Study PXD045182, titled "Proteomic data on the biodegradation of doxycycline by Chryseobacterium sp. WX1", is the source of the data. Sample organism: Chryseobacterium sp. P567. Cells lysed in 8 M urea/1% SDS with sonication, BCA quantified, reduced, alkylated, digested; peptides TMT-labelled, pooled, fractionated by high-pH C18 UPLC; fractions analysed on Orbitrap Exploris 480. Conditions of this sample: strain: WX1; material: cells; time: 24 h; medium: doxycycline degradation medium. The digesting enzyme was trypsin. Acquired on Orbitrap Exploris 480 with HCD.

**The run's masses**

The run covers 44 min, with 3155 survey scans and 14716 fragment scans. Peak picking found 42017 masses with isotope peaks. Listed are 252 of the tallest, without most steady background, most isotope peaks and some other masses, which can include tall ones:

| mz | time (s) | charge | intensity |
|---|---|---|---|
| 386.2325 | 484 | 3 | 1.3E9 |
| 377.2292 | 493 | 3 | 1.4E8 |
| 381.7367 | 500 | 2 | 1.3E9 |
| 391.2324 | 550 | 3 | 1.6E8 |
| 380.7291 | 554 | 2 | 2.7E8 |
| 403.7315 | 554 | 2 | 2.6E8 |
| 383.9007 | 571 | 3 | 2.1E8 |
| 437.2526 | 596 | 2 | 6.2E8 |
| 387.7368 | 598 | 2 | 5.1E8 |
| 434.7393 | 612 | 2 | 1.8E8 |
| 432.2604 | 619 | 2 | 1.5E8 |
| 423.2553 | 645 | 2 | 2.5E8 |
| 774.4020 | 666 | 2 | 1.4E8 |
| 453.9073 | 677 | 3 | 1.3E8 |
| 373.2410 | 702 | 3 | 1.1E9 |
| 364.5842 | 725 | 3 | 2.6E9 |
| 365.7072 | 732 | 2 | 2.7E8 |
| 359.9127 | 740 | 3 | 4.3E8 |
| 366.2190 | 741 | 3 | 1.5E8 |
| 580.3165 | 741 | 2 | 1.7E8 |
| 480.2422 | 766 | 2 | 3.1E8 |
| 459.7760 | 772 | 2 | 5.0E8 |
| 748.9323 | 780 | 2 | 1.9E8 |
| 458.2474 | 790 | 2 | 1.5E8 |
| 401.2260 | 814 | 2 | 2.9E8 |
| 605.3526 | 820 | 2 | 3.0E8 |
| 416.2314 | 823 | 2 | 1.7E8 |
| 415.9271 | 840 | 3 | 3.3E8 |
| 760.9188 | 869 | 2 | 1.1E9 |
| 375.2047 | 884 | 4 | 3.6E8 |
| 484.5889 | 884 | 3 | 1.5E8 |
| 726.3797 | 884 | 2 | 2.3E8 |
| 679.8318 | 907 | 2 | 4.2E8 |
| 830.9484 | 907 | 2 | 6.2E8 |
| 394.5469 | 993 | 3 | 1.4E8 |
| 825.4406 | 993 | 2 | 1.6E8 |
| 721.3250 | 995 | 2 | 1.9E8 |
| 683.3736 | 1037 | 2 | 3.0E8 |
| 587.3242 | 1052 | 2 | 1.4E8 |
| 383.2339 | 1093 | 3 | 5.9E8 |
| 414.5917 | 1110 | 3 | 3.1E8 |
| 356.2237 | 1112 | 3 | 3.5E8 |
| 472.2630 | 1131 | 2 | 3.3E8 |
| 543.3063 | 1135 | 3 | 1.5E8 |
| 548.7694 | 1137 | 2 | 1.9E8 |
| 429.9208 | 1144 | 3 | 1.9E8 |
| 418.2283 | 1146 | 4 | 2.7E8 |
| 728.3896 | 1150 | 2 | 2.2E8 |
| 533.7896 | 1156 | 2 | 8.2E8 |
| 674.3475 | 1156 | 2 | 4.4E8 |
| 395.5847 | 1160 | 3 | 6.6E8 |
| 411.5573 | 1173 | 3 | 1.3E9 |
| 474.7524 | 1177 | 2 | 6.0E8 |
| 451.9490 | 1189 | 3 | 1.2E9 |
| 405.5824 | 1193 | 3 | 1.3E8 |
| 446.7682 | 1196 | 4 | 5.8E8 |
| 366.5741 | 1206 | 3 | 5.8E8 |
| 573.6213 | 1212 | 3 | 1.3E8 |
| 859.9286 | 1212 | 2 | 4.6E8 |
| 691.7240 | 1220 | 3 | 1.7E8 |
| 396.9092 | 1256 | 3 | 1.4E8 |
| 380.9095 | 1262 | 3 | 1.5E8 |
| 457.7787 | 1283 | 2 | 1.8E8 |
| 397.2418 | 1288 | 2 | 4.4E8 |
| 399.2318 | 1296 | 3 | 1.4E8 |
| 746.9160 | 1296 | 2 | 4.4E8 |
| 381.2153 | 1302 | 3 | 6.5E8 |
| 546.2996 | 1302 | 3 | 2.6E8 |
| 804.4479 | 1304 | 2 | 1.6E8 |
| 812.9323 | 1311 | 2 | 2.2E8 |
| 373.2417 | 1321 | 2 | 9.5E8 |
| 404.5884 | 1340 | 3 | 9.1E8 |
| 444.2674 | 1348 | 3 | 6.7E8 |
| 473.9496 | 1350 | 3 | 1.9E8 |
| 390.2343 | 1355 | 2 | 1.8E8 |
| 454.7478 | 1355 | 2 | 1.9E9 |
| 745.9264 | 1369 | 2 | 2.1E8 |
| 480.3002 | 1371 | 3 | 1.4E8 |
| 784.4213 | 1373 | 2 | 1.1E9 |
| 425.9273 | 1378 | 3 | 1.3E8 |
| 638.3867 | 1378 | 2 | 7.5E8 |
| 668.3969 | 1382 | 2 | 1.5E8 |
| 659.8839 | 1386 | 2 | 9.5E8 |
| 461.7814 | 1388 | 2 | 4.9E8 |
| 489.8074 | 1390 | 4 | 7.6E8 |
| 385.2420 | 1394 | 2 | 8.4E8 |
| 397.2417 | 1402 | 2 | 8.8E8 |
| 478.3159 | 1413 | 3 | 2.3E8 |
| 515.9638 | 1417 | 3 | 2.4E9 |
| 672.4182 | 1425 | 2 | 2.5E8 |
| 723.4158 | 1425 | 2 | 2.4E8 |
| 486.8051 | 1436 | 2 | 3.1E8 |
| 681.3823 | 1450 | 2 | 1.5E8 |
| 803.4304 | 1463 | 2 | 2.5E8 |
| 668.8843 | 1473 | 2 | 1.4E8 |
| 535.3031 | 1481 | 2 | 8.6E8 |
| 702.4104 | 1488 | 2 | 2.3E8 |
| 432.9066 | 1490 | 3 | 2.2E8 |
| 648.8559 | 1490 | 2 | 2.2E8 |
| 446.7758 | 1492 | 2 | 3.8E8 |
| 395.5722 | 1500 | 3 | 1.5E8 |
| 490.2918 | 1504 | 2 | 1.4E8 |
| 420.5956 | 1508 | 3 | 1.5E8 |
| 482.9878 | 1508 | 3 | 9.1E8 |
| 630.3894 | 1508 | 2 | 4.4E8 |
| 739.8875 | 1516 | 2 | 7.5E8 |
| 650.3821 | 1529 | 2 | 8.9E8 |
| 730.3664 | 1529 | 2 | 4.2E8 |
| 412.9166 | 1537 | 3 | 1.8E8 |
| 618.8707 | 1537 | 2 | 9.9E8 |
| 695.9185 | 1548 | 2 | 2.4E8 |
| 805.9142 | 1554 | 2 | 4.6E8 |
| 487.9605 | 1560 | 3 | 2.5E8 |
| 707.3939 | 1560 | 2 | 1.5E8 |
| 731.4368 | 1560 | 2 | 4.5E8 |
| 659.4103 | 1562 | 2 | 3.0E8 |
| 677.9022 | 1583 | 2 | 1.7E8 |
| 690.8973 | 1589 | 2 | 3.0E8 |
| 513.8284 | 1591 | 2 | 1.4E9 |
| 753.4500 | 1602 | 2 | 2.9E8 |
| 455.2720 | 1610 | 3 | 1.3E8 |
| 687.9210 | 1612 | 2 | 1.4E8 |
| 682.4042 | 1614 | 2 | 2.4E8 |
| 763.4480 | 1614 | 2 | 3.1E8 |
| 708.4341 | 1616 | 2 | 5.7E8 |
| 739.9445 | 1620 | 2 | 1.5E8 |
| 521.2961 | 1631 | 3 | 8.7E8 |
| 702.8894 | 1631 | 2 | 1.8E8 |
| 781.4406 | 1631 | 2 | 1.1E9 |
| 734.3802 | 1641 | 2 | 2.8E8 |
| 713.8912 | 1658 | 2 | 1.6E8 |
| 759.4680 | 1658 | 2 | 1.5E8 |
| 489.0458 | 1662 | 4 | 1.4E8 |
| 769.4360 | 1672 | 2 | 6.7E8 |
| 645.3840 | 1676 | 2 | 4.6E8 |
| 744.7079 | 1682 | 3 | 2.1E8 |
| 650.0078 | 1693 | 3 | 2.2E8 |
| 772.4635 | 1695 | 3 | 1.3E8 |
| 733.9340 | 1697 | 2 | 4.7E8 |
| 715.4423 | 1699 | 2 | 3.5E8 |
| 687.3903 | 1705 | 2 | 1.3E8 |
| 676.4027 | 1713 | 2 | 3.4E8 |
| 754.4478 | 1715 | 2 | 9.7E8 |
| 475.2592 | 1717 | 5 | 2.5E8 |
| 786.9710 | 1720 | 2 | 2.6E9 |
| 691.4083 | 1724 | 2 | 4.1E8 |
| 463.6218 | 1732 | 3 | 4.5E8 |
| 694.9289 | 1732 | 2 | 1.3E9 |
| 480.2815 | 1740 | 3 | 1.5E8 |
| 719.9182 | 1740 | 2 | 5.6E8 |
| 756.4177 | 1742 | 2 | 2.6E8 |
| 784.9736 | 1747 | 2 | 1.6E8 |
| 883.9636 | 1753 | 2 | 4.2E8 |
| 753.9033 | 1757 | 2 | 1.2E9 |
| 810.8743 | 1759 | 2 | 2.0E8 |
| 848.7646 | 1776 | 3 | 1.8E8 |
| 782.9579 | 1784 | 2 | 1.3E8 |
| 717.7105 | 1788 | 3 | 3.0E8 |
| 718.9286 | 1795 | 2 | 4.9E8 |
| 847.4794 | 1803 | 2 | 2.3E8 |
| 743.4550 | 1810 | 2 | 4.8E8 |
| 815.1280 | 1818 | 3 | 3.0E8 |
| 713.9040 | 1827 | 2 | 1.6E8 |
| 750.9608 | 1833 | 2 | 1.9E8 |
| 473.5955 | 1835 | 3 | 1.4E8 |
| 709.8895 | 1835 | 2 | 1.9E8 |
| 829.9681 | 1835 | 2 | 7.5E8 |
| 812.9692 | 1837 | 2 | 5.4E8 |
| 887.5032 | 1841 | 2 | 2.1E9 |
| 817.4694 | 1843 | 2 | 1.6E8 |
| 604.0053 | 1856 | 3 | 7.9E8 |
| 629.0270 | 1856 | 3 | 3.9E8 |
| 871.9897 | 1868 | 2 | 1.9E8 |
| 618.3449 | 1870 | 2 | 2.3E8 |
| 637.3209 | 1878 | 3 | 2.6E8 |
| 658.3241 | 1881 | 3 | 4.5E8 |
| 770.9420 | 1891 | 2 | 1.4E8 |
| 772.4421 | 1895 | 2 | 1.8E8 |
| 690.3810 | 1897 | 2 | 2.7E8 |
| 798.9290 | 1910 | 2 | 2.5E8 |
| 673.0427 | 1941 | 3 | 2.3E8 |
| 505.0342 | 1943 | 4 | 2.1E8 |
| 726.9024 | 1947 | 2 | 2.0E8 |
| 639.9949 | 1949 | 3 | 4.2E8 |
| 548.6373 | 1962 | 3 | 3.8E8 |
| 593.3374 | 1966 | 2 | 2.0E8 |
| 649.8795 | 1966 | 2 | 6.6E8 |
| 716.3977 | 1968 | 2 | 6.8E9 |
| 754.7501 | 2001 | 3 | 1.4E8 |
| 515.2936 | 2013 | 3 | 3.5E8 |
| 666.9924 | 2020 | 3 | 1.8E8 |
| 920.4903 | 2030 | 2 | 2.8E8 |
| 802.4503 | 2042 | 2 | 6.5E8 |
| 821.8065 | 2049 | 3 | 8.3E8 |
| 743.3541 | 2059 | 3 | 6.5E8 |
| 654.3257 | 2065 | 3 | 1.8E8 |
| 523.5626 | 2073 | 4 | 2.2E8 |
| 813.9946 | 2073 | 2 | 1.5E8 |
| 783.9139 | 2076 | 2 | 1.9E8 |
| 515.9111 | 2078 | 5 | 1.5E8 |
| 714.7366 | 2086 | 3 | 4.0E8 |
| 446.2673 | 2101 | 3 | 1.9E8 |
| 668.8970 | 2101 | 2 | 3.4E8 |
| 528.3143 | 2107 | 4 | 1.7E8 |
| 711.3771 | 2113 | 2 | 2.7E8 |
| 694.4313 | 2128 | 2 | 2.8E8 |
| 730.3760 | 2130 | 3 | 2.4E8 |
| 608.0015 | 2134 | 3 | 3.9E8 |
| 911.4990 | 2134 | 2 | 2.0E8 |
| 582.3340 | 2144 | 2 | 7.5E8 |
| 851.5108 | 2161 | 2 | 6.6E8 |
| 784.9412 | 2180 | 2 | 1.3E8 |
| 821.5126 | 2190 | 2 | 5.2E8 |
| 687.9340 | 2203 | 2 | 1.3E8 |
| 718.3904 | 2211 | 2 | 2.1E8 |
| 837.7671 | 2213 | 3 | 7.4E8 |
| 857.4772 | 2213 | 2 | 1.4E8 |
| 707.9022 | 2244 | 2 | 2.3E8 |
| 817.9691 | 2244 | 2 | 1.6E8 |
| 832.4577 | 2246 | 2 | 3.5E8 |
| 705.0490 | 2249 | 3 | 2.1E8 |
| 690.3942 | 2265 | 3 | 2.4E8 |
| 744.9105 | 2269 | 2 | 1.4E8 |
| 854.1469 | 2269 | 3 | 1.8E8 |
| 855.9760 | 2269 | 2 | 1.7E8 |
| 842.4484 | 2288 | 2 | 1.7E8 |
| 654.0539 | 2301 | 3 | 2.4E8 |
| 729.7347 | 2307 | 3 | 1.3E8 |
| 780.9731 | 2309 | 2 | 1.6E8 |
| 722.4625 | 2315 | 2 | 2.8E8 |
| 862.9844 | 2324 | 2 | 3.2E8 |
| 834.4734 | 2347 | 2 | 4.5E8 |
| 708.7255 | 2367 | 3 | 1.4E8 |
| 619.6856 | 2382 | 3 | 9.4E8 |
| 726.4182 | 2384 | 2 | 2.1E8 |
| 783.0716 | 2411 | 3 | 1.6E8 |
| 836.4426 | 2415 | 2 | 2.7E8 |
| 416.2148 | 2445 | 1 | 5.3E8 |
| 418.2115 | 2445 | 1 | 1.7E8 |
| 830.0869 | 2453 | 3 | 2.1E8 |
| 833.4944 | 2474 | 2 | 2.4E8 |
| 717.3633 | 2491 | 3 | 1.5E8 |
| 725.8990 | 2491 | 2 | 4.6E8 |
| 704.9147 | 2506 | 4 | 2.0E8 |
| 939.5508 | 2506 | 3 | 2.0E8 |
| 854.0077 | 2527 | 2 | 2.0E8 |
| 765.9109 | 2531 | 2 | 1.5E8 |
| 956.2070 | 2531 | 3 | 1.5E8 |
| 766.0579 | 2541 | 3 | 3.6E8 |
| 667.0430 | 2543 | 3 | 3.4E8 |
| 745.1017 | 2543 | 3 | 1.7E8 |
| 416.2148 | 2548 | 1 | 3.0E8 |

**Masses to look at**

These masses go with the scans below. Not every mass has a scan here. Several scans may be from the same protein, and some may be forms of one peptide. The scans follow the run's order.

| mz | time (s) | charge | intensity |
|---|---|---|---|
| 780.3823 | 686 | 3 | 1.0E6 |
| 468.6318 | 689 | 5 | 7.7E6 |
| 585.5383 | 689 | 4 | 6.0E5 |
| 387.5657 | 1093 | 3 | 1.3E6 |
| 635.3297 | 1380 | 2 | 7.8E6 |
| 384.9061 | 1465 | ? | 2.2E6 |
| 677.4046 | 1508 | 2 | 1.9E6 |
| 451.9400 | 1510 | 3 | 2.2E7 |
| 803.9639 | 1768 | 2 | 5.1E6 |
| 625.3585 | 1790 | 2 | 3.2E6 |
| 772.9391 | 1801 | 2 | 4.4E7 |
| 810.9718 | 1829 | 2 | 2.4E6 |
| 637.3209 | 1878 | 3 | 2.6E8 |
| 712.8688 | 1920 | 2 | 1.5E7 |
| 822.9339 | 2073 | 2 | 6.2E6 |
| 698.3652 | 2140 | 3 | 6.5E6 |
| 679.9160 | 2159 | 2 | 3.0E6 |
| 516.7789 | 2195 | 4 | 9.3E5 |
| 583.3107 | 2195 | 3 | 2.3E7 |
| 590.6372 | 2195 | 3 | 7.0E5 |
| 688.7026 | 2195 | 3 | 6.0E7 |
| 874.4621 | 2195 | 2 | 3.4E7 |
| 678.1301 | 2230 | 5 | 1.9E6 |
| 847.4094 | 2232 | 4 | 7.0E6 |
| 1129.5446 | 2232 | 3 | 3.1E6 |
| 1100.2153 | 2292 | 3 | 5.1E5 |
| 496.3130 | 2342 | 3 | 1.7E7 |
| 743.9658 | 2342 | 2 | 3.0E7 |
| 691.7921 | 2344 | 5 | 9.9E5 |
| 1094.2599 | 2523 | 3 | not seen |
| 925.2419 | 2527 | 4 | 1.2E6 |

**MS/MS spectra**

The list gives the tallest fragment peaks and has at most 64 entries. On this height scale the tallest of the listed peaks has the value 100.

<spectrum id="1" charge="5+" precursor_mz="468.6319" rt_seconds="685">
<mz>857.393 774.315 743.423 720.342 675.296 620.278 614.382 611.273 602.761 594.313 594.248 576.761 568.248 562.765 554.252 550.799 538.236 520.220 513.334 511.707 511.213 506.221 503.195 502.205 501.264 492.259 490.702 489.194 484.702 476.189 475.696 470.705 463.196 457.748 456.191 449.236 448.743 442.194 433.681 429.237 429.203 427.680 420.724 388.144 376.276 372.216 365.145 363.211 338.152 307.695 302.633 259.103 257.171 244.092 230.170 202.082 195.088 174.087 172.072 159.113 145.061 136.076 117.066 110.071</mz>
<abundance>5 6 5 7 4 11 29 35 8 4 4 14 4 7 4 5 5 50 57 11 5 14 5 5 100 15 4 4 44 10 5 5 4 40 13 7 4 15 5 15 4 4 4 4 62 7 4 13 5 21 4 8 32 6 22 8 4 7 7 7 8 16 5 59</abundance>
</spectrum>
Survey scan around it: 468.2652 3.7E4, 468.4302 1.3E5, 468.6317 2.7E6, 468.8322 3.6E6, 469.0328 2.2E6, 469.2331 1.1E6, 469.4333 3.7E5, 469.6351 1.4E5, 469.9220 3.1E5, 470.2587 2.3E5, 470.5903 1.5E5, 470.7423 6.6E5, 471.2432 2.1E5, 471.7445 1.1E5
Candidate: NSYHGNTHGALSVSGNETHK[TMT6plex]
Probability correct: 99%
Peak assignments:
501.264 y7++
376.276 y1
110.071 Imm-H
513.334 y2
520.220 b10++
484.702 b9++
457.748 y6++
611.273 b12-H2O++
257.171 y2++
614.382 y3
230.170 tag ion
307.695 y3++
136.076 Imm-Y
492.259 y7-H2O++
429.237 y5++
576.761 b11++
456.191 b8++
363.211 y4-H2O++
620.278 b12++
511.707 b10-NH3++
476.189 b9-NH3++
145.061 internal SG
202.082 b2
259.103 internal SGN
174.087 a2
449.236 y6-NH3++
372.216 y4++
172.072 internal GN
774.315 b7
244.092 internal NE
743.423 y4
117.066 internal SG-CO
550.799 y8++
502.205 b4
475.696 b9-H2O++
511.213 b10-H2O++
195.088 internal HG
448.743 y6-H2O++
365.145 b3
568.248 b11-NH3++
388.144 internal SGNE
420.724 y5-NH3++
594.313 y9++

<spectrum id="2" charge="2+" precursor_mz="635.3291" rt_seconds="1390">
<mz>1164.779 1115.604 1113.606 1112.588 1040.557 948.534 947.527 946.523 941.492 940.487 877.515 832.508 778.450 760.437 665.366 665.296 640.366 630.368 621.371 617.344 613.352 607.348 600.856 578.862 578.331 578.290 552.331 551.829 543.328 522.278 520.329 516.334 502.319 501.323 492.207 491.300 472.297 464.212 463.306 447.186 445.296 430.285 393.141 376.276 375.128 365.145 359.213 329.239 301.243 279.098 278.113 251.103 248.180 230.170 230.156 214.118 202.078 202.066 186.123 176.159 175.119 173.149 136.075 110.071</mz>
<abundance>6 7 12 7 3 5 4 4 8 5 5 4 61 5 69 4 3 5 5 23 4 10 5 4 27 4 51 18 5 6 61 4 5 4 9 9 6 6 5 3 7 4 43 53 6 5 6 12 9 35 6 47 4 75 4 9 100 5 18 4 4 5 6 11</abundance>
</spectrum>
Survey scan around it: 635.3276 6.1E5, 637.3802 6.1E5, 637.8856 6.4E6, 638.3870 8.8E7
Candidate: DYNVLSSDK[TMT6plex]
Probability correct: 99%
Peak assignments:
230.170 tag ion
665.366 y4
778.450 y5
376.276 y1
251.103 a2
393.141 b3
279.098 b2
578.331 y3
491.300 y2
492.207 b4
136.075 Imm-Y
464.212 a4
375.128 b3-H2O
760.437 y5-H2O
877.515 y6
365.145 a3

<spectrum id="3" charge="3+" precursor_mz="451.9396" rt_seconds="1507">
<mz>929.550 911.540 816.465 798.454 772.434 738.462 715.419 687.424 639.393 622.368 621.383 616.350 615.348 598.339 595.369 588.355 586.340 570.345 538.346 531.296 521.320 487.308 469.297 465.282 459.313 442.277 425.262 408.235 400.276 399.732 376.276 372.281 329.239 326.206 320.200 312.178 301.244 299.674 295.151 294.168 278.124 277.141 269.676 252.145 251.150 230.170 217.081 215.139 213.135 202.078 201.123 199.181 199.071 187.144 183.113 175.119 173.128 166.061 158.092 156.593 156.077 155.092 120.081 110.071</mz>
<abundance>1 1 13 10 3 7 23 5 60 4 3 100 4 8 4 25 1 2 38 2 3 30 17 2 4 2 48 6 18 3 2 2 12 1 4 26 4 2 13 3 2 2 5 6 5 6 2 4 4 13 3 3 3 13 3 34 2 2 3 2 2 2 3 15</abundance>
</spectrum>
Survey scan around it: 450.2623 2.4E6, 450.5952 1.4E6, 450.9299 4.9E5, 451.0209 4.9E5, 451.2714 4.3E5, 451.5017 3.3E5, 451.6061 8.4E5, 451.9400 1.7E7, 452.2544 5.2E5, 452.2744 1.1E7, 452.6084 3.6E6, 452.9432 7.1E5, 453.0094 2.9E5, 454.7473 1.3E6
Candidate: [TMT6plex]-VASEVTLIHR
Probability correct: 99%
Peak assignments:
616.350 b4
639.393 y5
425.262 y3
538.346 y4
175.119 y1
487.308 b3
312.178 y2
588.355 a4
715.419 b5
400.276 b2
469.297 b3-H2O
110.071 Imm-H
295.151 y2-NH3
187.144 internal TL-CO
816.465 b6
329.239 b1
798.454 b6-H2O
598.339 b4-H2O
738.462 y6
230.170 tag ion
408.235 y3-NH3
687.424 a5
251.150 internal IH
269.676 y4++
622.368 y5-NH3
215.139 internal TL
213.135 y3++
301.244 a1
459.313 a3
320.200 y5++
158.092 y1-NH3
183.113 internal VT-H2O
199.071 internal SE-H2O
621.383 y5-H2O
521.320 y4-NH3
294.168 y2-H2O
201.123 internal VT
156.593 y2++
465.282 internal TLIH
372.281 a2
217.081 internal SE
173.128 internal VT-CO
911.540 b7-H2O
929.550 b7

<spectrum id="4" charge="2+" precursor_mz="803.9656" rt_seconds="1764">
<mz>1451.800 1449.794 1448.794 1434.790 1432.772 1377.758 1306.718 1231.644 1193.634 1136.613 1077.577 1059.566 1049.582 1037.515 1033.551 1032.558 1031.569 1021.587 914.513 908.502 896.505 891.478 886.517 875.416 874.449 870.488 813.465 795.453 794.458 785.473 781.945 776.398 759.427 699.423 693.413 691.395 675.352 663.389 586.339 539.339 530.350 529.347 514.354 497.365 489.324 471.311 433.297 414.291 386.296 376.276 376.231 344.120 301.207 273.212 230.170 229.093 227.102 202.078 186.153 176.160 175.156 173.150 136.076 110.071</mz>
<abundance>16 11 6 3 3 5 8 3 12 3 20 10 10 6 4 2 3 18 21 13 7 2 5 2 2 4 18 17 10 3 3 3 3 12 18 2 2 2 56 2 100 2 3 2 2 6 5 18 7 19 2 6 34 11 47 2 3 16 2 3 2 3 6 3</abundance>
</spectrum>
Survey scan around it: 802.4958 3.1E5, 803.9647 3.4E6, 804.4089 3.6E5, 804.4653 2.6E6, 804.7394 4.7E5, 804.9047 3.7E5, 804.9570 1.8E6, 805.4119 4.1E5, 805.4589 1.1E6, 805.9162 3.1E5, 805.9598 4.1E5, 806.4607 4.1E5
Candidate: [TMT6plex]-AIGDINTYPGK[TMT6plex]
Probability correct: 99%
Peak assignments:
530.350 y3
586.339 b4
230.170 tag ion
301.207 b1
914.513 b7
1077.577 b8
376.276 y1
414.291 b2
1021.587 y7
693.413 y4
813.465 b6
795.453 parent-NH3++
908.502 y6
699.423 b5
1193.634 y9
273.212 a1
794.458 y5
1049.582 a8
1059.566 b8-H2O
1306.718 y10
896.505 b7-H2O
386.296 a2
471.311 b3
136.076 Imm-Y
886.517 a7
433.297 y2
1136.613 y8
785.473 a6
1231.644 b10
891.478 y6-NH3

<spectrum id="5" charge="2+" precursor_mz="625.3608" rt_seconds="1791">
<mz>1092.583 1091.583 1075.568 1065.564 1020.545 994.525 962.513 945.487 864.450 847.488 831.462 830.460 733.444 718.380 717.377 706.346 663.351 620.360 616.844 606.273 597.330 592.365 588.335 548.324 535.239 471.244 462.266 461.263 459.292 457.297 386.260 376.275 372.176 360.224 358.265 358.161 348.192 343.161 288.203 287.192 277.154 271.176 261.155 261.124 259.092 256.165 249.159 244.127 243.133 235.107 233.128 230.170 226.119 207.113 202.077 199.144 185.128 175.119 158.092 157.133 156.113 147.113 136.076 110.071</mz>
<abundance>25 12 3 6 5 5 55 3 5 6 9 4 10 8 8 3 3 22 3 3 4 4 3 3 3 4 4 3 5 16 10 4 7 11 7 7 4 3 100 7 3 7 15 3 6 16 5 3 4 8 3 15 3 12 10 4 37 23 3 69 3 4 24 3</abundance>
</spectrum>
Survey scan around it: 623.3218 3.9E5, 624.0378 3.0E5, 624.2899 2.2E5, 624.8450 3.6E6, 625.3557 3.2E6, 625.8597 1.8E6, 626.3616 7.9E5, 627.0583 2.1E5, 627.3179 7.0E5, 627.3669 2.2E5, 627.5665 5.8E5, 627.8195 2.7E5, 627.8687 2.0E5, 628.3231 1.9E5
Candidate: [TMT6plex]-GVAYLNDIR
Probability correct: 99%
Peak assignments:
288.203 y2
962.513 b7
136.076 Imm-Y
175.119 y1
620.360 b4
457.297 b3
230.170 tag ion
207.113 internal AY-CO
386.260 b2
733.444 b5
235.107 internal AY
358.265 a2
287.192 b1
271.176 y2-NH3
847.488 b6
249.159 internal YL-CO
864.450 y7
830.460 b6-NH3
592.365 a4
348.192 internal AYL
158.092 y1-NH3
945.487 b7-NH3
277.154 internal YL
343.161 internal LND
616.844 parent-NH3++

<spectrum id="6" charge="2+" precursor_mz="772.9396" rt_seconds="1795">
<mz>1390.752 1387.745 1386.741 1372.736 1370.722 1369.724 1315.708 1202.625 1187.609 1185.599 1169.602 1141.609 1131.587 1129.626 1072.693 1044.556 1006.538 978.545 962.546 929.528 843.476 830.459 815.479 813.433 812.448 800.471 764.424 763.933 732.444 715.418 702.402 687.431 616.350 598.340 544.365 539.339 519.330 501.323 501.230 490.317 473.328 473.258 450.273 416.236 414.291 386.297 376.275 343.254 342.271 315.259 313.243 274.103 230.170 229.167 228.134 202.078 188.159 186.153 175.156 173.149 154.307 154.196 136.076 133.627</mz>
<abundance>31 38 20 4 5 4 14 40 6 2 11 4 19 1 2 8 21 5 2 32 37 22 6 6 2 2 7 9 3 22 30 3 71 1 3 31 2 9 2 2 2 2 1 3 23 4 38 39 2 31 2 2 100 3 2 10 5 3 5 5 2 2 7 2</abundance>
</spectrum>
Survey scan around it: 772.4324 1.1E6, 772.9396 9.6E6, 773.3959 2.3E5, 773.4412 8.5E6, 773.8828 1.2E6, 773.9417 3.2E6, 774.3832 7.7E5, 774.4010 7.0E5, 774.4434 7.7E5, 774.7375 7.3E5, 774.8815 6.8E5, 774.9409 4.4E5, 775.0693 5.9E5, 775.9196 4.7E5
Candidate: [TMT6plex]-IASDVQYYK[TMT6plex]
Probability correct: 99%
Peak assignments:
230.170 tag ion
616.350 b4
1202.625 y8
343.254 b1
376.275 y1
843.476 b6
929.528 y5
539.339 y2
315.259 a1
702.402 y3
414.291 b2
830.459 y4
715.418 b5
1006.538 b7
1131.587 y7
1169.602 b8
763.933 parent-H2O++
501.323 b3
1044.556 y6
764.424 parent-NH3++
136.076 Imm-Y
813.433 y4-NH3
815.479 a6
978.545 a7
386.297 a2
1141.609 a8
473.328 a3
812.448 y4-H2O
274.103 internal ASD
228.134 internal VQ
1185.599 y8-NH3
598.340 b4-H2O

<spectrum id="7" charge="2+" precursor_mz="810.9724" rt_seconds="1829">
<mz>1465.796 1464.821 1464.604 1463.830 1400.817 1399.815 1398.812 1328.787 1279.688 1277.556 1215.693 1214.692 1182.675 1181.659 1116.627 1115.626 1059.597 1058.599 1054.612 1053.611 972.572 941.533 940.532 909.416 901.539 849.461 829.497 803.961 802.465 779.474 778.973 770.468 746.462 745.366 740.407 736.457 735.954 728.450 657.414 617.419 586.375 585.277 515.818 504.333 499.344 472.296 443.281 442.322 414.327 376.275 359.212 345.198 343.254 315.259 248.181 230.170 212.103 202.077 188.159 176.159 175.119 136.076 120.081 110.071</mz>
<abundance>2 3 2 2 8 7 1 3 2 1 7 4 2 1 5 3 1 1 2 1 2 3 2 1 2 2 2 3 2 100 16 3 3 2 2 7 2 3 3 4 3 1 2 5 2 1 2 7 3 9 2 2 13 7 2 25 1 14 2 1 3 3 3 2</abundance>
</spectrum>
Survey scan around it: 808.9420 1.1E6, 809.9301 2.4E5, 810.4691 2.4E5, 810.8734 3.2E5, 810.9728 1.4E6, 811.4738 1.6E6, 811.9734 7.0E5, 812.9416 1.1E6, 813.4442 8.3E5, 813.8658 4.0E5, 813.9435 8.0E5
Candidate: [TMT6plex]-IVGSAAM[Oxidation]ELQK[TMT6plex]
Probability correct: 99%
Peak assignments:
230.170 tag ion
778.973 parent-CH4SO++
343.254 b1
376.275 y1
315.259 a1
442.322 b2
504.333 y2
617.419 y3
1214.692 y10-CH4SO
586.375 b4
414.327 a2
1115.626 y9-CH4SO
728.450 b6
746.462 y4
657.414 b5
499.344 b3
829.497 y5-CH4SO
940.532 b8-CH4SO
802.465 parent-NH3++
1059.597 y8-CH4SO 13C
1058.599 y8-CH4SO
1053.611 b9-CH4SO

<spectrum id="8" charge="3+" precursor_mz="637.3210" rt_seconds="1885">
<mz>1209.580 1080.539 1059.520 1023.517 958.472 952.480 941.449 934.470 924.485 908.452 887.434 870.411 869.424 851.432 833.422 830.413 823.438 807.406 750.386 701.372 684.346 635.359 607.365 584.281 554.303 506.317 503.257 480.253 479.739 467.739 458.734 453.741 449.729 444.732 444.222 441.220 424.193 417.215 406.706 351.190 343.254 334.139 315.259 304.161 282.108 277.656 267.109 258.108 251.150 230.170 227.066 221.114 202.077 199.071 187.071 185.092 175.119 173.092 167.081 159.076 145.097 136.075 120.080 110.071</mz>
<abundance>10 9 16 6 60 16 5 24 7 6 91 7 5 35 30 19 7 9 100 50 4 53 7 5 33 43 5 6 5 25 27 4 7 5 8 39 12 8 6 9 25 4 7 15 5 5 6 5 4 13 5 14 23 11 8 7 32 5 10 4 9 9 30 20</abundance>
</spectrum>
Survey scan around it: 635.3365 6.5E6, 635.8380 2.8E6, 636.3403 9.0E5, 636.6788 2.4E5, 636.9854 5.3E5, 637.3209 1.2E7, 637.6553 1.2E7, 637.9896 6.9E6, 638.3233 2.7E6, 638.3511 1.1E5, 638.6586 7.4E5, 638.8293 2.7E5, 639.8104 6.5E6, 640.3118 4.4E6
Candidate: [TMT6plex]-LYEDTTAGEFLHER
Probability correct: 99%
Peak assignments:
750.386 b4
887.434 y7
958.472 y8
635.359 b3
701.372 y5
506.317 b2
441.220 y3
851.432 b5
554.303 y4
175.119 y1
833.422 b5-H2O
120.080 Imm-F
343.254 b1
934.470 b6-H2O
110.071 Imm-H
830.413 y6
952.480 b6
1059.520 y9
304.161 y2
221.114 y3++
230.170 tag ion
424.193 y3-NH3
1209.580 b9
351.190 y5++
136.075 Imm-Y
145.097 internal TA-CO
1080.539 b8
187.071 internal GE
444.222 y7++
870.411 y7-NH3
315.259 a1
924.485 a6
823.438 a5
607.365 a3
267.109 internal HE
406.706 y6-H2O++
1023.517 b7
258.108 internal AGE
479.739 y8++
173.092 internal TA
277.656 y4++
869.424 y7-H2O
941.449 y8-NH3
334.139 internal GEF
251.150 internal LH
159.076 internal GE-CO
684.346 y5-NH3

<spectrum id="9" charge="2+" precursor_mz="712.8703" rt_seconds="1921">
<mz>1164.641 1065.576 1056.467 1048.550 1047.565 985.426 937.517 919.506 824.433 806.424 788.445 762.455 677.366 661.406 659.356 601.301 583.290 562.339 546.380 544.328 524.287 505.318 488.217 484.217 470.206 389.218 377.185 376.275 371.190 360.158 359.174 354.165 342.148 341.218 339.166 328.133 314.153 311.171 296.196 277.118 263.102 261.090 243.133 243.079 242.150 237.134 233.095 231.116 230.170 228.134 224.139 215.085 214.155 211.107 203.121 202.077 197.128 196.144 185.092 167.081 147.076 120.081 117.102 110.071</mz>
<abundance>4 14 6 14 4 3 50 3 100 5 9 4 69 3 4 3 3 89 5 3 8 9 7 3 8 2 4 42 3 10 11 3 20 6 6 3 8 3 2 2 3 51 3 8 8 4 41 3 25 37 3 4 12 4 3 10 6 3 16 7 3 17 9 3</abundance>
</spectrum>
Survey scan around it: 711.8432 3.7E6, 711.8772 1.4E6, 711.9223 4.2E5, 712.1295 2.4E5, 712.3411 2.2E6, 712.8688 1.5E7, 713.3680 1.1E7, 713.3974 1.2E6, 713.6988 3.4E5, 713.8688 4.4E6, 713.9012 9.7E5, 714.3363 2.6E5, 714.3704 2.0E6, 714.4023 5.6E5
Candidate: EMVQLFDGEK[TMT6plex]
Probability correct: 99%
Peak assignments:
824.433 y5
562.339 y3
677.366 y4
261.090 b2
937.517 y6
376.275 y1
233.095 a2
228.134 internal VQ
230.170 tag ion
342.148 b3-H2O
120.081 Imm-F
1048.550 y7-NH3
1065.576 y7
214.155 internal QL-CO
359.174 internal MVQ
360.158 b3
505.318 y2
242.150 internal QL
243.079 b2-H2O
470.206 b4-H2O
524.287 y7-H2O++
488.217 b4
341.218 internal VQL
806.424 y5-H2O
659.356 y4-H2O
1164.641 y8
1047.565 y7-H2O
203.121 internal MV-CO
263.102 internal FD
583.290 b5-H2O
919.506 y6-H2O
601.301 b5
544.328 y3-H2O
231.116 internal MV
389.218 internal QLF

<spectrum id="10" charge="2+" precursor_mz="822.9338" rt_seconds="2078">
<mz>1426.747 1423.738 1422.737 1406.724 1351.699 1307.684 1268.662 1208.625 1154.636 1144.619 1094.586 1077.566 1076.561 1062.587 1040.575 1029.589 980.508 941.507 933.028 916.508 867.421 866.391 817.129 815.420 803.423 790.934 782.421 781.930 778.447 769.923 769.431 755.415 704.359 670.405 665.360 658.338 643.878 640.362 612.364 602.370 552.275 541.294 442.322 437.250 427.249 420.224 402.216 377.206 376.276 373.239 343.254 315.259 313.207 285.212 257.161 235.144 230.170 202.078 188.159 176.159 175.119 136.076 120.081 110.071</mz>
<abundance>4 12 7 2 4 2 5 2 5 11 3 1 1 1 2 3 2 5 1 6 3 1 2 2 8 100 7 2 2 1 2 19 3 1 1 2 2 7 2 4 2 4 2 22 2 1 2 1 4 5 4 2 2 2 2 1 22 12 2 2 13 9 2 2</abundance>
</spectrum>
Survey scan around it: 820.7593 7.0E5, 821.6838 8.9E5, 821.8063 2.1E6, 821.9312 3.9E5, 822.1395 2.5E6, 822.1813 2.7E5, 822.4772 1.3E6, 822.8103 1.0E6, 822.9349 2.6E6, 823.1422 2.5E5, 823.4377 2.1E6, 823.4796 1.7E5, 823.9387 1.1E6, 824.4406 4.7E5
Candidate: [TMT6plex]-M[Oxidation]NNVYIIDYVR
Probability correct: 99%
Peak assignments:
790.934 parent-CH4SO++
437.250 y3
230.170 tag ion
175.119 y1
1144.619 b8-CH4SO
136.076 Imm-Y
803.423 b5-CH4SO
640.362 b4-CH4SO
916.508 b6-CH4SO
941.507 y7
1268.662 y10
541.294 b3-CH4SO
704.359 b4
1029.589 b7-CH4SO
867.421 b5
1307.684 b9-CH4SO
257.161 y2-NH3
1040.575 y8
778.447 y6
1208.625 b8
980.508 b6
427.249 b2-CH4SO
552.275 y4
377.206 b1
665.360 y5
1077.566 b7-NH3 13C
1076.561 b7-NH3
420.224 y3-NH3

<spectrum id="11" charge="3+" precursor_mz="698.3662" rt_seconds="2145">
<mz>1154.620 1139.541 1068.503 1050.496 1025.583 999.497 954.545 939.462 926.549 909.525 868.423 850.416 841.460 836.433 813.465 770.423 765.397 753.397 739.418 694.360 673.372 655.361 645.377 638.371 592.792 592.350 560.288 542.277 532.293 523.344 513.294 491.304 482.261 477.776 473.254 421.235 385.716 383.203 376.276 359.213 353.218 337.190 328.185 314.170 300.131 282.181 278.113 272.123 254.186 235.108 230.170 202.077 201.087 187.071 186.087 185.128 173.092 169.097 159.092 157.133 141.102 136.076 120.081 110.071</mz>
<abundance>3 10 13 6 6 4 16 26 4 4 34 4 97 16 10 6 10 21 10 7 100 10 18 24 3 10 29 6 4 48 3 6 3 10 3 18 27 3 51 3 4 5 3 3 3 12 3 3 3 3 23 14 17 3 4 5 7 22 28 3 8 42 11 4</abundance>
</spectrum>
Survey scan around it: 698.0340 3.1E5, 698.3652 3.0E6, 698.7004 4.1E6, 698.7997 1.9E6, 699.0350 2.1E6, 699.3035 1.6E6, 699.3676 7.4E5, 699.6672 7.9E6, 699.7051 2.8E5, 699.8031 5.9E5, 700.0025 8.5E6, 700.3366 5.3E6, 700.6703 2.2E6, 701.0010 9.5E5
Candidate: [TMT6plex]-EGGSLPALAEADDDFK[TMT6plex]
Probability correct: 99%
Peak assignments:
673.372 b5
841.460 b7
376.276 y1
523.344 y2
868.423 y5
560.288 b4
939.462 y6
638.371 y3
230.170 tag ion
169.097 internal PA
753.397 y4
645.377 a5
201.087 internal AE
954.545 b8
1068.503 y7
282.181 internal LPA
120.081 Imm-F
813.465 a7
1139.541 y8
655.361 b5-H2O
141.102 internal PA-CO
173.092 internal AE-CO
1025.583 b9
542.277 b4-H2O
1050.496 y7-H2O
770.423 b6
185.128 internal AL
353.218 internal PALA
926.549 a8
850.416 y5-H2O
532.293 a4
187.071 internal AD
314.170 internal LAE
359.213 b1
482.261 internal PALAE
157.133 internal AL-CO
1154.620 b10
473.254 b3
272.123 internal AEA

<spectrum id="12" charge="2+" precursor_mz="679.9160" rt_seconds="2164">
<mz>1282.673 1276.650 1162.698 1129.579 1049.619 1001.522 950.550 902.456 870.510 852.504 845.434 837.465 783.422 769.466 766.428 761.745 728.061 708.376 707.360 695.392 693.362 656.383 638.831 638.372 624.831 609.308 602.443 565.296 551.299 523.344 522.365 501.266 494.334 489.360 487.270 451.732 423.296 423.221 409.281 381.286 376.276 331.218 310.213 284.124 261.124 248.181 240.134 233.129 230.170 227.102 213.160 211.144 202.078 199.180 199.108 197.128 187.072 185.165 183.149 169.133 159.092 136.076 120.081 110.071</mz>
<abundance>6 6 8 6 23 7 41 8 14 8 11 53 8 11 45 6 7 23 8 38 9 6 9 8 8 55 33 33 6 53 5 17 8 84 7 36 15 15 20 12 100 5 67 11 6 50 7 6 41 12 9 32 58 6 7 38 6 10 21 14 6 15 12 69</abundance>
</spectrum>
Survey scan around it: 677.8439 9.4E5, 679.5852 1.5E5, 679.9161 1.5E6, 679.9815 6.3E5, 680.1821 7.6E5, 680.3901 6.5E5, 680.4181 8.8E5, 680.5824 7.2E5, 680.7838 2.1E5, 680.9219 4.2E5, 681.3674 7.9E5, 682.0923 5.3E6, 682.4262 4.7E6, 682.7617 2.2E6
Candidate: VPIVLAAGDFK[TMT6plex]
Probability correct: 99%
Peak assignments:
376.276 y1
310.213 b3
837.465 y6
523.344 y2
766.428 y5
950.550 y7
230.170 tag ion
197.128 b2
695.392 y4
1049.619 y8
409.281 b4
423.296 internal PIVL
169.133 a2
381.286 a4
120.081 Imm-F
494.334 internal PIVLA
638.372 y3
1162.698 y9
522.365 b5

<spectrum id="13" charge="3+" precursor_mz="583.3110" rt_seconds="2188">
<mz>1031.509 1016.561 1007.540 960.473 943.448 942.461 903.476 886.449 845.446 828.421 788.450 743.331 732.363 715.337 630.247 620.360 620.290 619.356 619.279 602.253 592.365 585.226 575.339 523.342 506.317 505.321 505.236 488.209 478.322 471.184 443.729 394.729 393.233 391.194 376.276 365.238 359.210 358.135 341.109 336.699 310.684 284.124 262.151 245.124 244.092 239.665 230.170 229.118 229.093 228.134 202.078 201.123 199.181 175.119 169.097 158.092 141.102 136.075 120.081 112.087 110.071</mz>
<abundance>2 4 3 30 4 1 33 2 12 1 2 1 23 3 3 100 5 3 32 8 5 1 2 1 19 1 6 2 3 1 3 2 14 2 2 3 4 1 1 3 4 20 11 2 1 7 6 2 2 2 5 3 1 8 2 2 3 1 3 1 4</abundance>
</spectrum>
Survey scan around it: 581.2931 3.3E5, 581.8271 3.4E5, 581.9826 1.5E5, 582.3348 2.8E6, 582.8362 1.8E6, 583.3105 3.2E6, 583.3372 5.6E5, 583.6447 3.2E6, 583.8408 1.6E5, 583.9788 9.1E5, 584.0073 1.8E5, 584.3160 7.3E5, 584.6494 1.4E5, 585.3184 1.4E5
Candidate: [TMT6plex]-YINPADLLNNESR
Probability correct: 99%
Peak assignments:
620.360 b3
903.476 b6
619.279 y5
960.473 y8
732.363 y6
284.124 internal PAD
506.317 b2
393.233 b1
845.446 y7
262.151 y2
175.119 y1
602.253 y5-NH3
505.236 y4
230.170 tag ion
592.365 a3
943.448 y8-NH3
1016.561 b7
141.102 internal PA-CO
715.337 y6-NH3
201.123 internal DL-CO
478.322 a2
365.238 a1
391.194 y3
158.092 y1-NH3
788.450 b5
169.097 internal PA
229.118 internal DL
488.209 y4-NH3
229.093 internal NN
1031.509 y9
245.124 y2-NH3
886.449 b6-NH3
228.134 internal IN
358.135 internal NNE
942.461 y8-H2O
828.421 y7-NH3
136.075 Imm-Y
112.087 Imm-R-NH3
244.092 internal NE

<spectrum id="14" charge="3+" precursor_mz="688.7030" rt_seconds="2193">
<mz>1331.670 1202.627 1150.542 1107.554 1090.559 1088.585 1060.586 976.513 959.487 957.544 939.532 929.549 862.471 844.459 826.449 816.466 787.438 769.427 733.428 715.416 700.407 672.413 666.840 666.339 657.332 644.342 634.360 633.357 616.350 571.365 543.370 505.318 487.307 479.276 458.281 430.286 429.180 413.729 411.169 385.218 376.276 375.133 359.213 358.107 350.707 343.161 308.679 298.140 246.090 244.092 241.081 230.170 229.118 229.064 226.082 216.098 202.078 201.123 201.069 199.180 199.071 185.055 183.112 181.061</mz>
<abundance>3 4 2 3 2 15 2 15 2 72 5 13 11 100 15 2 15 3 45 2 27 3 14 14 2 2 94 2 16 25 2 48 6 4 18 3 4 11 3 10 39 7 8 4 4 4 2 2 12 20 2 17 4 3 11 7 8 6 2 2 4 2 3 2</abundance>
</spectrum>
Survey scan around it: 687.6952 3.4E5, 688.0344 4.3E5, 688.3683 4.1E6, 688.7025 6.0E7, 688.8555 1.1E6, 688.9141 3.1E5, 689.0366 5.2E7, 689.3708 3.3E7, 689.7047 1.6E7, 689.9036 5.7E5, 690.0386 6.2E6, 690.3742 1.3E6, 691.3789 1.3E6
Candidate: [TMT6plex]-EVLESGLMNEVEEK[TMT6plex]
Probability correct: 99%
Peak assignments:
844.459 b6
634.360 y3
957.544 b7
505.318 y2
733.428 y4
376.276 y1
700.407 b4
571.365 b3
244.092 internal NE
458.281 b2
230.170 tag ion
616.350 y3-H2O
1088.585 b8
787.438 b5
826.449 b6-H2O
976.513 y6
929.549 a7
246.090 internal MN
862.471 y5
226.082 internal NE-H2O
359.213 b1
375.133 internal MNE
216.098 internal NE-CO
487.307 y2-H2O
201.123 internal EV-CO
939.532 b7-H2O
229.118 internal EV
343.161 internal NEV
1202.627 b9
1331.670 b10
430.286 a2
1107.554 y7
769.427 b5-H2O
672.413 a4
959.487 y6-NH3
816.466 a6
715.416 y4-H2O
1060.586 a8
543.370 a3
308.679 y3-H2O++

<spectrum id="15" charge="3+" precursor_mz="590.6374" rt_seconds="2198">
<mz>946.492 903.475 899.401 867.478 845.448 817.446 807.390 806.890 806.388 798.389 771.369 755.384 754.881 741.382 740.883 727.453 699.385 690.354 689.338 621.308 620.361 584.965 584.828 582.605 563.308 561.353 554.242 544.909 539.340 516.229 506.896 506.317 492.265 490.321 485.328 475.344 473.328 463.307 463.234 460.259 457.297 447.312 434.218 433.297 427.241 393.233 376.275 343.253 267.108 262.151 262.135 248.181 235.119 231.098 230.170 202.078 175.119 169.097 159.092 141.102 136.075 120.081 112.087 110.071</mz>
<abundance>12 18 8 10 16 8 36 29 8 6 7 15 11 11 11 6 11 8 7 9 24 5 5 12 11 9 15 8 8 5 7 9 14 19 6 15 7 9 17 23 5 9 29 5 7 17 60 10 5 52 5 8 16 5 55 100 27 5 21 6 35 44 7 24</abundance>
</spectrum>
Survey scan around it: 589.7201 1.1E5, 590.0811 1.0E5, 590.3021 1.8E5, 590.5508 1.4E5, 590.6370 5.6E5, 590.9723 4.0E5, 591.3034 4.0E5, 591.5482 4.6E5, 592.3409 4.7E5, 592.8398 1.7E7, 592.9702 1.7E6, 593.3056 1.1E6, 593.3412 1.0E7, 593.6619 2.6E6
Compared with scan 13, this peptide measures about 21.98 Da heavier. The peaks in common include that scan's b1, b2, b3, b6, y1 and y2.
Candidate: [TMT6plex]-YINPADLLNNESR plus a sodium ion in place of a proton (+21.982 Da), site not determined
Probability correct: 90%
Peak assignments:
230.170 tag ion
262.151 y2
136.075 Imm-Y
434.218 y7++
175.119 y1
620.361 b3
903.475 b6
393.233 b1
506.317 b2
689.338 y12++
112.087 Imm-R-NH3
584.965 parent-NH3+++

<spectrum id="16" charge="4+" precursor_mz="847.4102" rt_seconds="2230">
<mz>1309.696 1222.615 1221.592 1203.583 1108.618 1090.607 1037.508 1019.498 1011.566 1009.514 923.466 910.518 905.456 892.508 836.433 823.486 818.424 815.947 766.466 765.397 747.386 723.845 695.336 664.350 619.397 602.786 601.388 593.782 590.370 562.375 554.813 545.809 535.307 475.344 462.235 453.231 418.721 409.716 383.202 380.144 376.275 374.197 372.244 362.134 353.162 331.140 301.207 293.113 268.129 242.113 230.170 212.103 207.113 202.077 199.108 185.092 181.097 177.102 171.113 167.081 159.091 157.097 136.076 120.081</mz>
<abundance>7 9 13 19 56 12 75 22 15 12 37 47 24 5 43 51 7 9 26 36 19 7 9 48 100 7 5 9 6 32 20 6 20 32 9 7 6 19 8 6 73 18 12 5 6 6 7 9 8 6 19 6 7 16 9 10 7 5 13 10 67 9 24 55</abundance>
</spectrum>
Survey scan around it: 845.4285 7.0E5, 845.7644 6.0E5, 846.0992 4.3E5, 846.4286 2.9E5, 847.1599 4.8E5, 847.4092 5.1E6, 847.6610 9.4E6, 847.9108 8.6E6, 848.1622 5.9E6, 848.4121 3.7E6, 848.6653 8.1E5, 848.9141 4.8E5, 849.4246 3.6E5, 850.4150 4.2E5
Candidate: [TMT6plex]-AAYETASNPSWGSYESFSNPTSGFGSVK[TMT6plex]
Probability correct: 99%
Peak assignments:
619.397 y4
1037.508 b8
376.275 y1
159.091 Imm-W
1108.618 y9
120.081 Imm-F
823.486 y6
664.350 b4
910.518 y7
836.433 b6
923.466 b7
765.397 b5
562.375 y3
475.344 y2
766.466 y5
905.456 b7-H2O
136.076 Imm-Y
1019.498 b8-H2O
554.813 y9++
535.307 b3
747.386 b5-H2O
230.170 tag ion
1203.583 b10-H2O
1011.566 y8
1221.592 b10
171.113 internal PT-CO
1090.607 y9-H2O
1009.514 a8
372.244 b2
185.092 internal PS
167.081 internal PS-H2O
199.108 internal PT
157.097 internal PS-CO
293.113 internal YE
181.097 internal PT-H2O
1309.696 y11
818.424 b6-H2O
301.207 b1
380.144 internal SYE
212.103 internal NP
331.140 internal SWG
545.809 y9-H2O++
892.508 y7-H2O
362.134 internal SYE-H2O
601.388 y4-H2O

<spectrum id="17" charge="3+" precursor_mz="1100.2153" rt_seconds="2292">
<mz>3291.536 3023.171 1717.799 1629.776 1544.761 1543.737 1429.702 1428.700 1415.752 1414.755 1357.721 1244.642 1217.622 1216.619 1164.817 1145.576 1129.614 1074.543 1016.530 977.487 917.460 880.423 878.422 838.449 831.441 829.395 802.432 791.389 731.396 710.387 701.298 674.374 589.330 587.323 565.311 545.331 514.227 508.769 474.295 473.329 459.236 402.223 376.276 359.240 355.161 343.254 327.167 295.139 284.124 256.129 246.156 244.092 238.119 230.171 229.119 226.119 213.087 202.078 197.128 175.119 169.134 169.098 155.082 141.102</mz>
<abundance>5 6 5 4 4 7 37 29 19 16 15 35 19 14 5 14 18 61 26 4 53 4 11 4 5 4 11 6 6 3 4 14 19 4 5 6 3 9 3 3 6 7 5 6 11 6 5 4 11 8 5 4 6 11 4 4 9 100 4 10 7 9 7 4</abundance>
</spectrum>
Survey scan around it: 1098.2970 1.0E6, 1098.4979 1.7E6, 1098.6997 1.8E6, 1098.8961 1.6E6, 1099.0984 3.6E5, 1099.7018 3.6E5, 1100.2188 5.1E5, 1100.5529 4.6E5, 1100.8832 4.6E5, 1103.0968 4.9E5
Candidate: [TMT6plex]-LMAEGADVIDLGPASSNPDAAPVSSDTEIAR
Probability correct: 99%
Peak assignments:
1074.543 y10
917.460 b7
1429.702 y14 13C
1244.642 b10
1428.700 y14
1016.530 b8
1217.622 y12 13C
589.330 y5
1415.752 b12 13C
1129.614 b9
1414.755 b12
1357.721 b11
674.374 b4
1216.619 y12
1145.576 y11
355.161 internal PDAA
802.432 b6
284.124 internal PDA
878.422 y8
230.171 tag ion
175.119 y1
169.098 internal PA
213.087 internal PD
256.129 internal PAS
169.134 internal PV-CO
155.082 internal GP
343.254 b1
731.396 b5
791.389 y7
359.240 y3
238.119 internal PAS-H2O
545.331 b3
246.156 y2
244.092 internal GAD
977.487 y9
197.128 internal PV
1629.776 y16
229.119 internal ID
141.102 internal PA-CO
226.119 internal GPA
474.295 b2

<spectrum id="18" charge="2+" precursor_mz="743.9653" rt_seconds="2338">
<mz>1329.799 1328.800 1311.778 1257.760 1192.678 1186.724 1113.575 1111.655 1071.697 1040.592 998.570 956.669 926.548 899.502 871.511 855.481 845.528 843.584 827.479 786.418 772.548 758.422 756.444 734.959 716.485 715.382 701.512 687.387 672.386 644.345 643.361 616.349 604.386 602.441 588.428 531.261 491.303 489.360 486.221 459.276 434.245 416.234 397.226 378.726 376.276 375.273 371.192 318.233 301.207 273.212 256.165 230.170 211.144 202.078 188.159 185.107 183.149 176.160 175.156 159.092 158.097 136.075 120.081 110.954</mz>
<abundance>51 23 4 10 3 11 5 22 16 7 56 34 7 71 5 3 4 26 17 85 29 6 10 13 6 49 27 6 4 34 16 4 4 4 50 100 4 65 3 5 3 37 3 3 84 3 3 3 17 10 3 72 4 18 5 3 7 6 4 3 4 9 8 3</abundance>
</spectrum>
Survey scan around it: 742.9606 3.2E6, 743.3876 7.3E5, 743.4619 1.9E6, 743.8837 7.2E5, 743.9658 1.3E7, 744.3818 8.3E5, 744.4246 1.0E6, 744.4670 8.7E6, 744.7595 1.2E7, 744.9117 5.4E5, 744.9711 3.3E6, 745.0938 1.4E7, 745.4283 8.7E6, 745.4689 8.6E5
Candidate: [TMT6plex]-ADDLAAIVIK[TMT6plex]
Probability correct: 99%
Peak assignments:
531.261 b3
786.418 b6
376.276 y1
230.170 tag ion
899.502 b7
489.360 y2
998.570 b8
588.428 y3
715.382 b5
416.234 b2
956.669 y7
644.345 b4
772.548 y5
701.512 y4
843.584 y6
1111.655 b9
301.207 b1
1071.697 y8
734.959 parent-H2O++
1186.724 y9
273.212 a1
687.387 a5
758.422 a6
871.511 a7
616.349 a4
371.192 internal DLAA
256.165 internal LAA

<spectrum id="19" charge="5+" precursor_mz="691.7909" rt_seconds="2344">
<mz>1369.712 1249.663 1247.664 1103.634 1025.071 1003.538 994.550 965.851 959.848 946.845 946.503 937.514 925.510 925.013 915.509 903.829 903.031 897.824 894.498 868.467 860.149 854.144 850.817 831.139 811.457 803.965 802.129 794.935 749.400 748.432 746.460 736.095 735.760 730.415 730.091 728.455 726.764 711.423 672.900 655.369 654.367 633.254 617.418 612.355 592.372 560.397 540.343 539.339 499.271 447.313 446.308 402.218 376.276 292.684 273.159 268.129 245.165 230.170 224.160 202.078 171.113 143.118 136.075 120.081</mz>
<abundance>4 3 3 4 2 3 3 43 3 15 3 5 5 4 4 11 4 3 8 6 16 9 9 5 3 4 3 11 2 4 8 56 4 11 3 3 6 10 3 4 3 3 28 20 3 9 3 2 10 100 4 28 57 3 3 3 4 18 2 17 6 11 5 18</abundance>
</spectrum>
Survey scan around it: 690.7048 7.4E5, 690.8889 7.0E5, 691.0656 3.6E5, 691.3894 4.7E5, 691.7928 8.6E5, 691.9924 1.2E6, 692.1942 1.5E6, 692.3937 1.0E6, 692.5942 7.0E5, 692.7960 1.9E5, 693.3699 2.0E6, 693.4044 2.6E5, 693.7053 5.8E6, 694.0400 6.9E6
Candidate: not identified

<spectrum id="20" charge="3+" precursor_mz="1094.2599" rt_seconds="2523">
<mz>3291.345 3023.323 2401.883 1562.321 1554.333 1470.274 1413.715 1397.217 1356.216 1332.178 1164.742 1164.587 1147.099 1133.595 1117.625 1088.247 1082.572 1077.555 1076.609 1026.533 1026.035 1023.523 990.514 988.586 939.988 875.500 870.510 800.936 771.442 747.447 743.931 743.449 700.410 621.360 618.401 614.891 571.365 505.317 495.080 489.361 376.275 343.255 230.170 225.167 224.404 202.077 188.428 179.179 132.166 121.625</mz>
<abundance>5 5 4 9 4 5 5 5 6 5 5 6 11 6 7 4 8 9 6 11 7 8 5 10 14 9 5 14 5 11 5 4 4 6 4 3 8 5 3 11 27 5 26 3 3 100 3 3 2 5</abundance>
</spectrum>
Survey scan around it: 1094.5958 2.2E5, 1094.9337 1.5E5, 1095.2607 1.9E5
Candidate: [TMT6plex]-LLDEAVK[TMT6plex]EEDYDTALEIQEEIK[TMT6plex]
Probability correct: 99%
Peak assignments:
376.275 y1
230.170 tag ion
939.988 b12++
800.936 b10++
1026.533 b14++ 13C
1147.099 b16++
489.361 y2
747.447 y4
988.586 y6
875.500 y5
1082.572 b15++
571.365 b3
1026.035 b14++
1117.625 y7
1332.178 b19++
343.255 b1
990.514 b13++
870.510 b6
771.442 b5
1088.247 parent-H2O+++
618.401 y3
700.410 b4
743.449 a5

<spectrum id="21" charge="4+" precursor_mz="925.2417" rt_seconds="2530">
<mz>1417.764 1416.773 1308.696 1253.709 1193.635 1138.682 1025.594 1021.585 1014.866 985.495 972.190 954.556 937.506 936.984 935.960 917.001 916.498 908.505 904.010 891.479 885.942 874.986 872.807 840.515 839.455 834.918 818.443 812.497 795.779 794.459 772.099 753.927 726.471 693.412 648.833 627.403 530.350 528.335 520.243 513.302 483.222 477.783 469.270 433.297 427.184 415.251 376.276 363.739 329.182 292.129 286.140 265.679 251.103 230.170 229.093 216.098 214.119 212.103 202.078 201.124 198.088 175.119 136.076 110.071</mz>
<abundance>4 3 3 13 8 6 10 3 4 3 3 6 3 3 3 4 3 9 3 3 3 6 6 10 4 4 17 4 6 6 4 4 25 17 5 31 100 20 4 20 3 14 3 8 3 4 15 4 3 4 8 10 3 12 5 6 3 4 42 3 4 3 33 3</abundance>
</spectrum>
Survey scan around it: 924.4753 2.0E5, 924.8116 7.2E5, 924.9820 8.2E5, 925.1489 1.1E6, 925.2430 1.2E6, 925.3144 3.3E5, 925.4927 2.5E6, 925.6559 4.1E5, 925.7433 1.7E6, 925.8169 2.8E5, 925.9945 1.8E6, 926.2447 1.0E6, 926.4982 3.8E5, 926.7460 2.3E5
Compared with scan 4, the neutral mass is about 2091.02 Da heavier. Shared peaks include that scan's y1, y2, y3, y4, y5, y6, y7 and y9.
Candidate: [TMT6plex]-NAIVVNNALDYQTNIDGIYAIGDINTYPGK[TMT6plex]
Probability correct: 99%
Peak assignments:
530.350 y3
136.076 Imm-Y
627.403 b4
726.471 b5
528.335 b3
693.412 y4
376.276 y1
1253.709 b10
230.170 tag ion
1025.594 b8
840.515 b6
265.679 y3++
908.505 y6
433.297 y2
286.140 internal IDG
1193.635 y9
794.459 y5
954.556 b7
1138.682 b9
216.098 internal TN
229.093 internal NN
415.251 b2
520.243 internal LDYQ
292.129 internal YQ
198.088 internal TN-H2O
1021.585 y7
891.479 y6-NH3
329.182 internal TNI
1416.773 b11
214.119 internal VN

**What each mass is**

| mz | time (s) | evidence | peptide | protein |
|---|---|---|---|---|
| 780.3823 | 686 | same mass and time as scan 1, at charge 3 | NSYHGNTHGALSVSGNETHK[TMT6plex] | Aspartate aminotransferase family protein (A0A411DU21) |
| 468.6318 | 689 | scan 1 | NSYHGNTHGALSVSGNETHK[TMT6plex] | Aspartate aminotransferase family protein (A0A411DU21) |
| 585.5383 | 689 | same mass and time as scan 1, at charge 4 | NSYHGNTHGALSVSGNETHK[TMT6plex] | Aspartate aminotransferase family protein (A0A411DU21) |
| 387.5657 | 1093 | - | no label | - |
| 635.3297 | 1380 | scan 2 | DYNVLSSDK[TMT6plex] | DUF4292 domain-containing protein (A0A411DJZ7) |
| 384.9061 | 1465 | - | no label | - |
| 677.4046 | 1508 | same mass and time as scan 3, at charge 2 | [TMT6plex]-VASEVTLIHR | Ferredoxin--NADP reductase (A0A411DQ48) |
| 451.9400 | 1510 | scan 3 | [TMT6plex]-VASEVTLIHR | Ferredoxin--NADP reductase (A0A411DQ48) |
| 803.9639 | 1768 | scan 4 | [TMT6plex]-AIGDINTYPGK[TMT6plex] | Ferredoxin--NADP reductase (A0A411DQ48) |
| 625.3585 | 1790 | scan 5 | [TMT6plex]-GVAYLNDIR | sul2 |
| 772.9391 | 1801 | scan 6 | [TMT6plex]-IASDVQYYK[TMT6plex] | Radical SAM protein (A0A411DS49) |
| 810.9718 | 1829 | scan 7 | [TMT6plex]-IVGSAAM[Oxidation]ELQK[TMT6plex] | pcaF |
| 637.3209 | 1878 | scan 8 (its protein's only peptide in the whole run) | [TMT6plex]-LYEDTTAGEFLHER | Isopenicillin N synthase family oxygenase (A0AAD0YX22) (rests on one peptide) |
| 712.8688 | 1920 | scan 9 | EMVQLFDGEK[TMT6plex] | DUF4292 domain-containing protein (A0A411DJZ7) |
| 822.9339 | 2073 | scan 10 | [TMT6plex]-M[Oxidation]NNVYIIDYVR | pcaF |
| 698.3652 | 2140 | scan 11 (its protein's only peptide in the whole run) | [TMT6plex]-EGGSLPALAEADDDFK[TMT6plex] | Aminotransferase class I and II (A0A411DQ96) (rests on one peptide) |
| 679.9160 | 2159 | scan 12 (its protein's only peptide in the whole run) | VPIVLAAGDFK[TMT6plex] | Glycerol acyltransferase (A0A411DJ14) (rests on one peptide) |
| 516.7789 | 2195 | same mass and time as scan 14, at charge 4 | [TMT6plex]-EVLESGLMNEVEEK[TMT6plex] | Aspartate aminotransferase family protein (A0A411DU21) |
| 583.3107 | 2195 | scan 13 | [TMT6plex]-YINPADLLNNESR | Radical SAM protein (A0A411DS49) |
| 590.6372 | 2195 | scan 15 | [TMT6plex]-YINPADLLNNESR + a sodium ion in place of a proton (+21.982 Da) (site open) | Radical SAM protein (A0A411DS49) |
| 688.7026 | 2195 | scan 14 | [TMT6plex]-EVLESGLMNEVEEK[TMT6plex] | Aspartate aminotransferase family protein (A0A411DU21) |
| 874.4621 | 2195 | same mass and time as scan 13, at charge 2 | [TMT6plex]-YINPADLLNNESR | Radical SAM protein (A0A411DS49) |
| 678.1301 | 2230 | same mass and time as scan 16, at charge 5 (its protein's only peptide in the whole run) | [TMT6plex]-AAYETASNPSWGSYESFSNPTSGFGSVK[TMT6plex] | NTF2-like N-terminal transpeptidase (A0A411DRM0) (rests on one peptide) |
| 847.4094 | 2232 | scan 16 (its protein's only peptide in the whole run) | [TMT6plex]-AAYETASNPSWGSYESFSNPTSGFGSVK[TMT6plex] | NTF2-like N-terminal transpeptidase (A0A411DRM0) (rests on one peptide) |
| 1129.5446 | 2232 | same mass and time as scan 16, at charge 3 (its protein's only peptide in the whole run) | [TMT6plex]-AAYETASNPSWGSYESFSNPTSGFGSVK[TMT6plex] | NTF2-like N-terminal transpeptidase (A0A411DRM0) (rests on one peptide) |
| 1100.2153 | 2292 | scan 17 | [TMT6plex]-LMAEGADVIDLGPASSNPDAAPVSSDTEIAR | sul2 |
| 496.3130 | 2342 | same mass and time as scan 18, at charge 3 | [TMT6plex]-ADDLAAIVIK[TMT6plex] | pcaF |
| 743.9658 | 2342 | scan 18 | [TMT6plex]-ADDLAAIVIK[TMT6plex] | pcaF |
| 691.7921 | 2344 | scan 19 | no label | - |
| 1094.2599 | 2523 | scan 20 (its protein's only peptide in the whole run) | [TMT6plex]-LLDEAVK[TMT6plex]EEDYDTALEIQEEIK[TMT6plex] | Bifunctional nuclease family protein (A0A411DIA6) (rests on one peptide) |
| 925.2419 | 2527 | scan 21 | [TMT6plex]-NAIVVNNALDYQTNIDGIYAIGDINTYPGK[TMT6plex] | Ferredoxin--NADP reductase (A0A411DQ48) |

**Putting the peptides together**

- Scans 1 and 14: 2 peptides of Aspartate aminotransferase family protein (EU348_05490, A0A411DU21, Chryseobacterium indologenes). These scans cover residues 130-149 and 294-307 of its 391 residues.
- Scans 2 and 9: 2 peptides of DUF4292 domain-containing protein (EU348_05575, A0A411DJZ7, Chryseobacterium indologenes). These scans cover residues 96-105 and 153-161 of its 228 residues.
- Scans 3, 4 and 21: 3 peptides of Ferredoxin--NADP reductase (EU348_15390, A0A411DQ48, Chryseobacterium indologenes). These scans cover residues 173-182 and 265-294 of its 351 residues.
- Scans 5 and 17: 2 peptides of Dihydropteroate synthase (sul2, A0A411DI98, Chryseobacterium indologenes). These scans cover residues 37-67 and 99-107 of its 271 residues.
- Scans 6, 13 and 15: 2 peptides of Radical SAM protein (EU348_19090, A0A411DS49, Chryseobacterium indologenes). These scans cover residues 50-58 and 341-353 of its 467 residues.
- Scans 7, 10 and 18: 3 peptides of Beta-ketoadipyl-CoA thiolase (pcaF, A0A411DSJ6, Chryseobacterium indologenes). These scans cover residues 1-11, 26-35 and 366-376 of its 401 residues.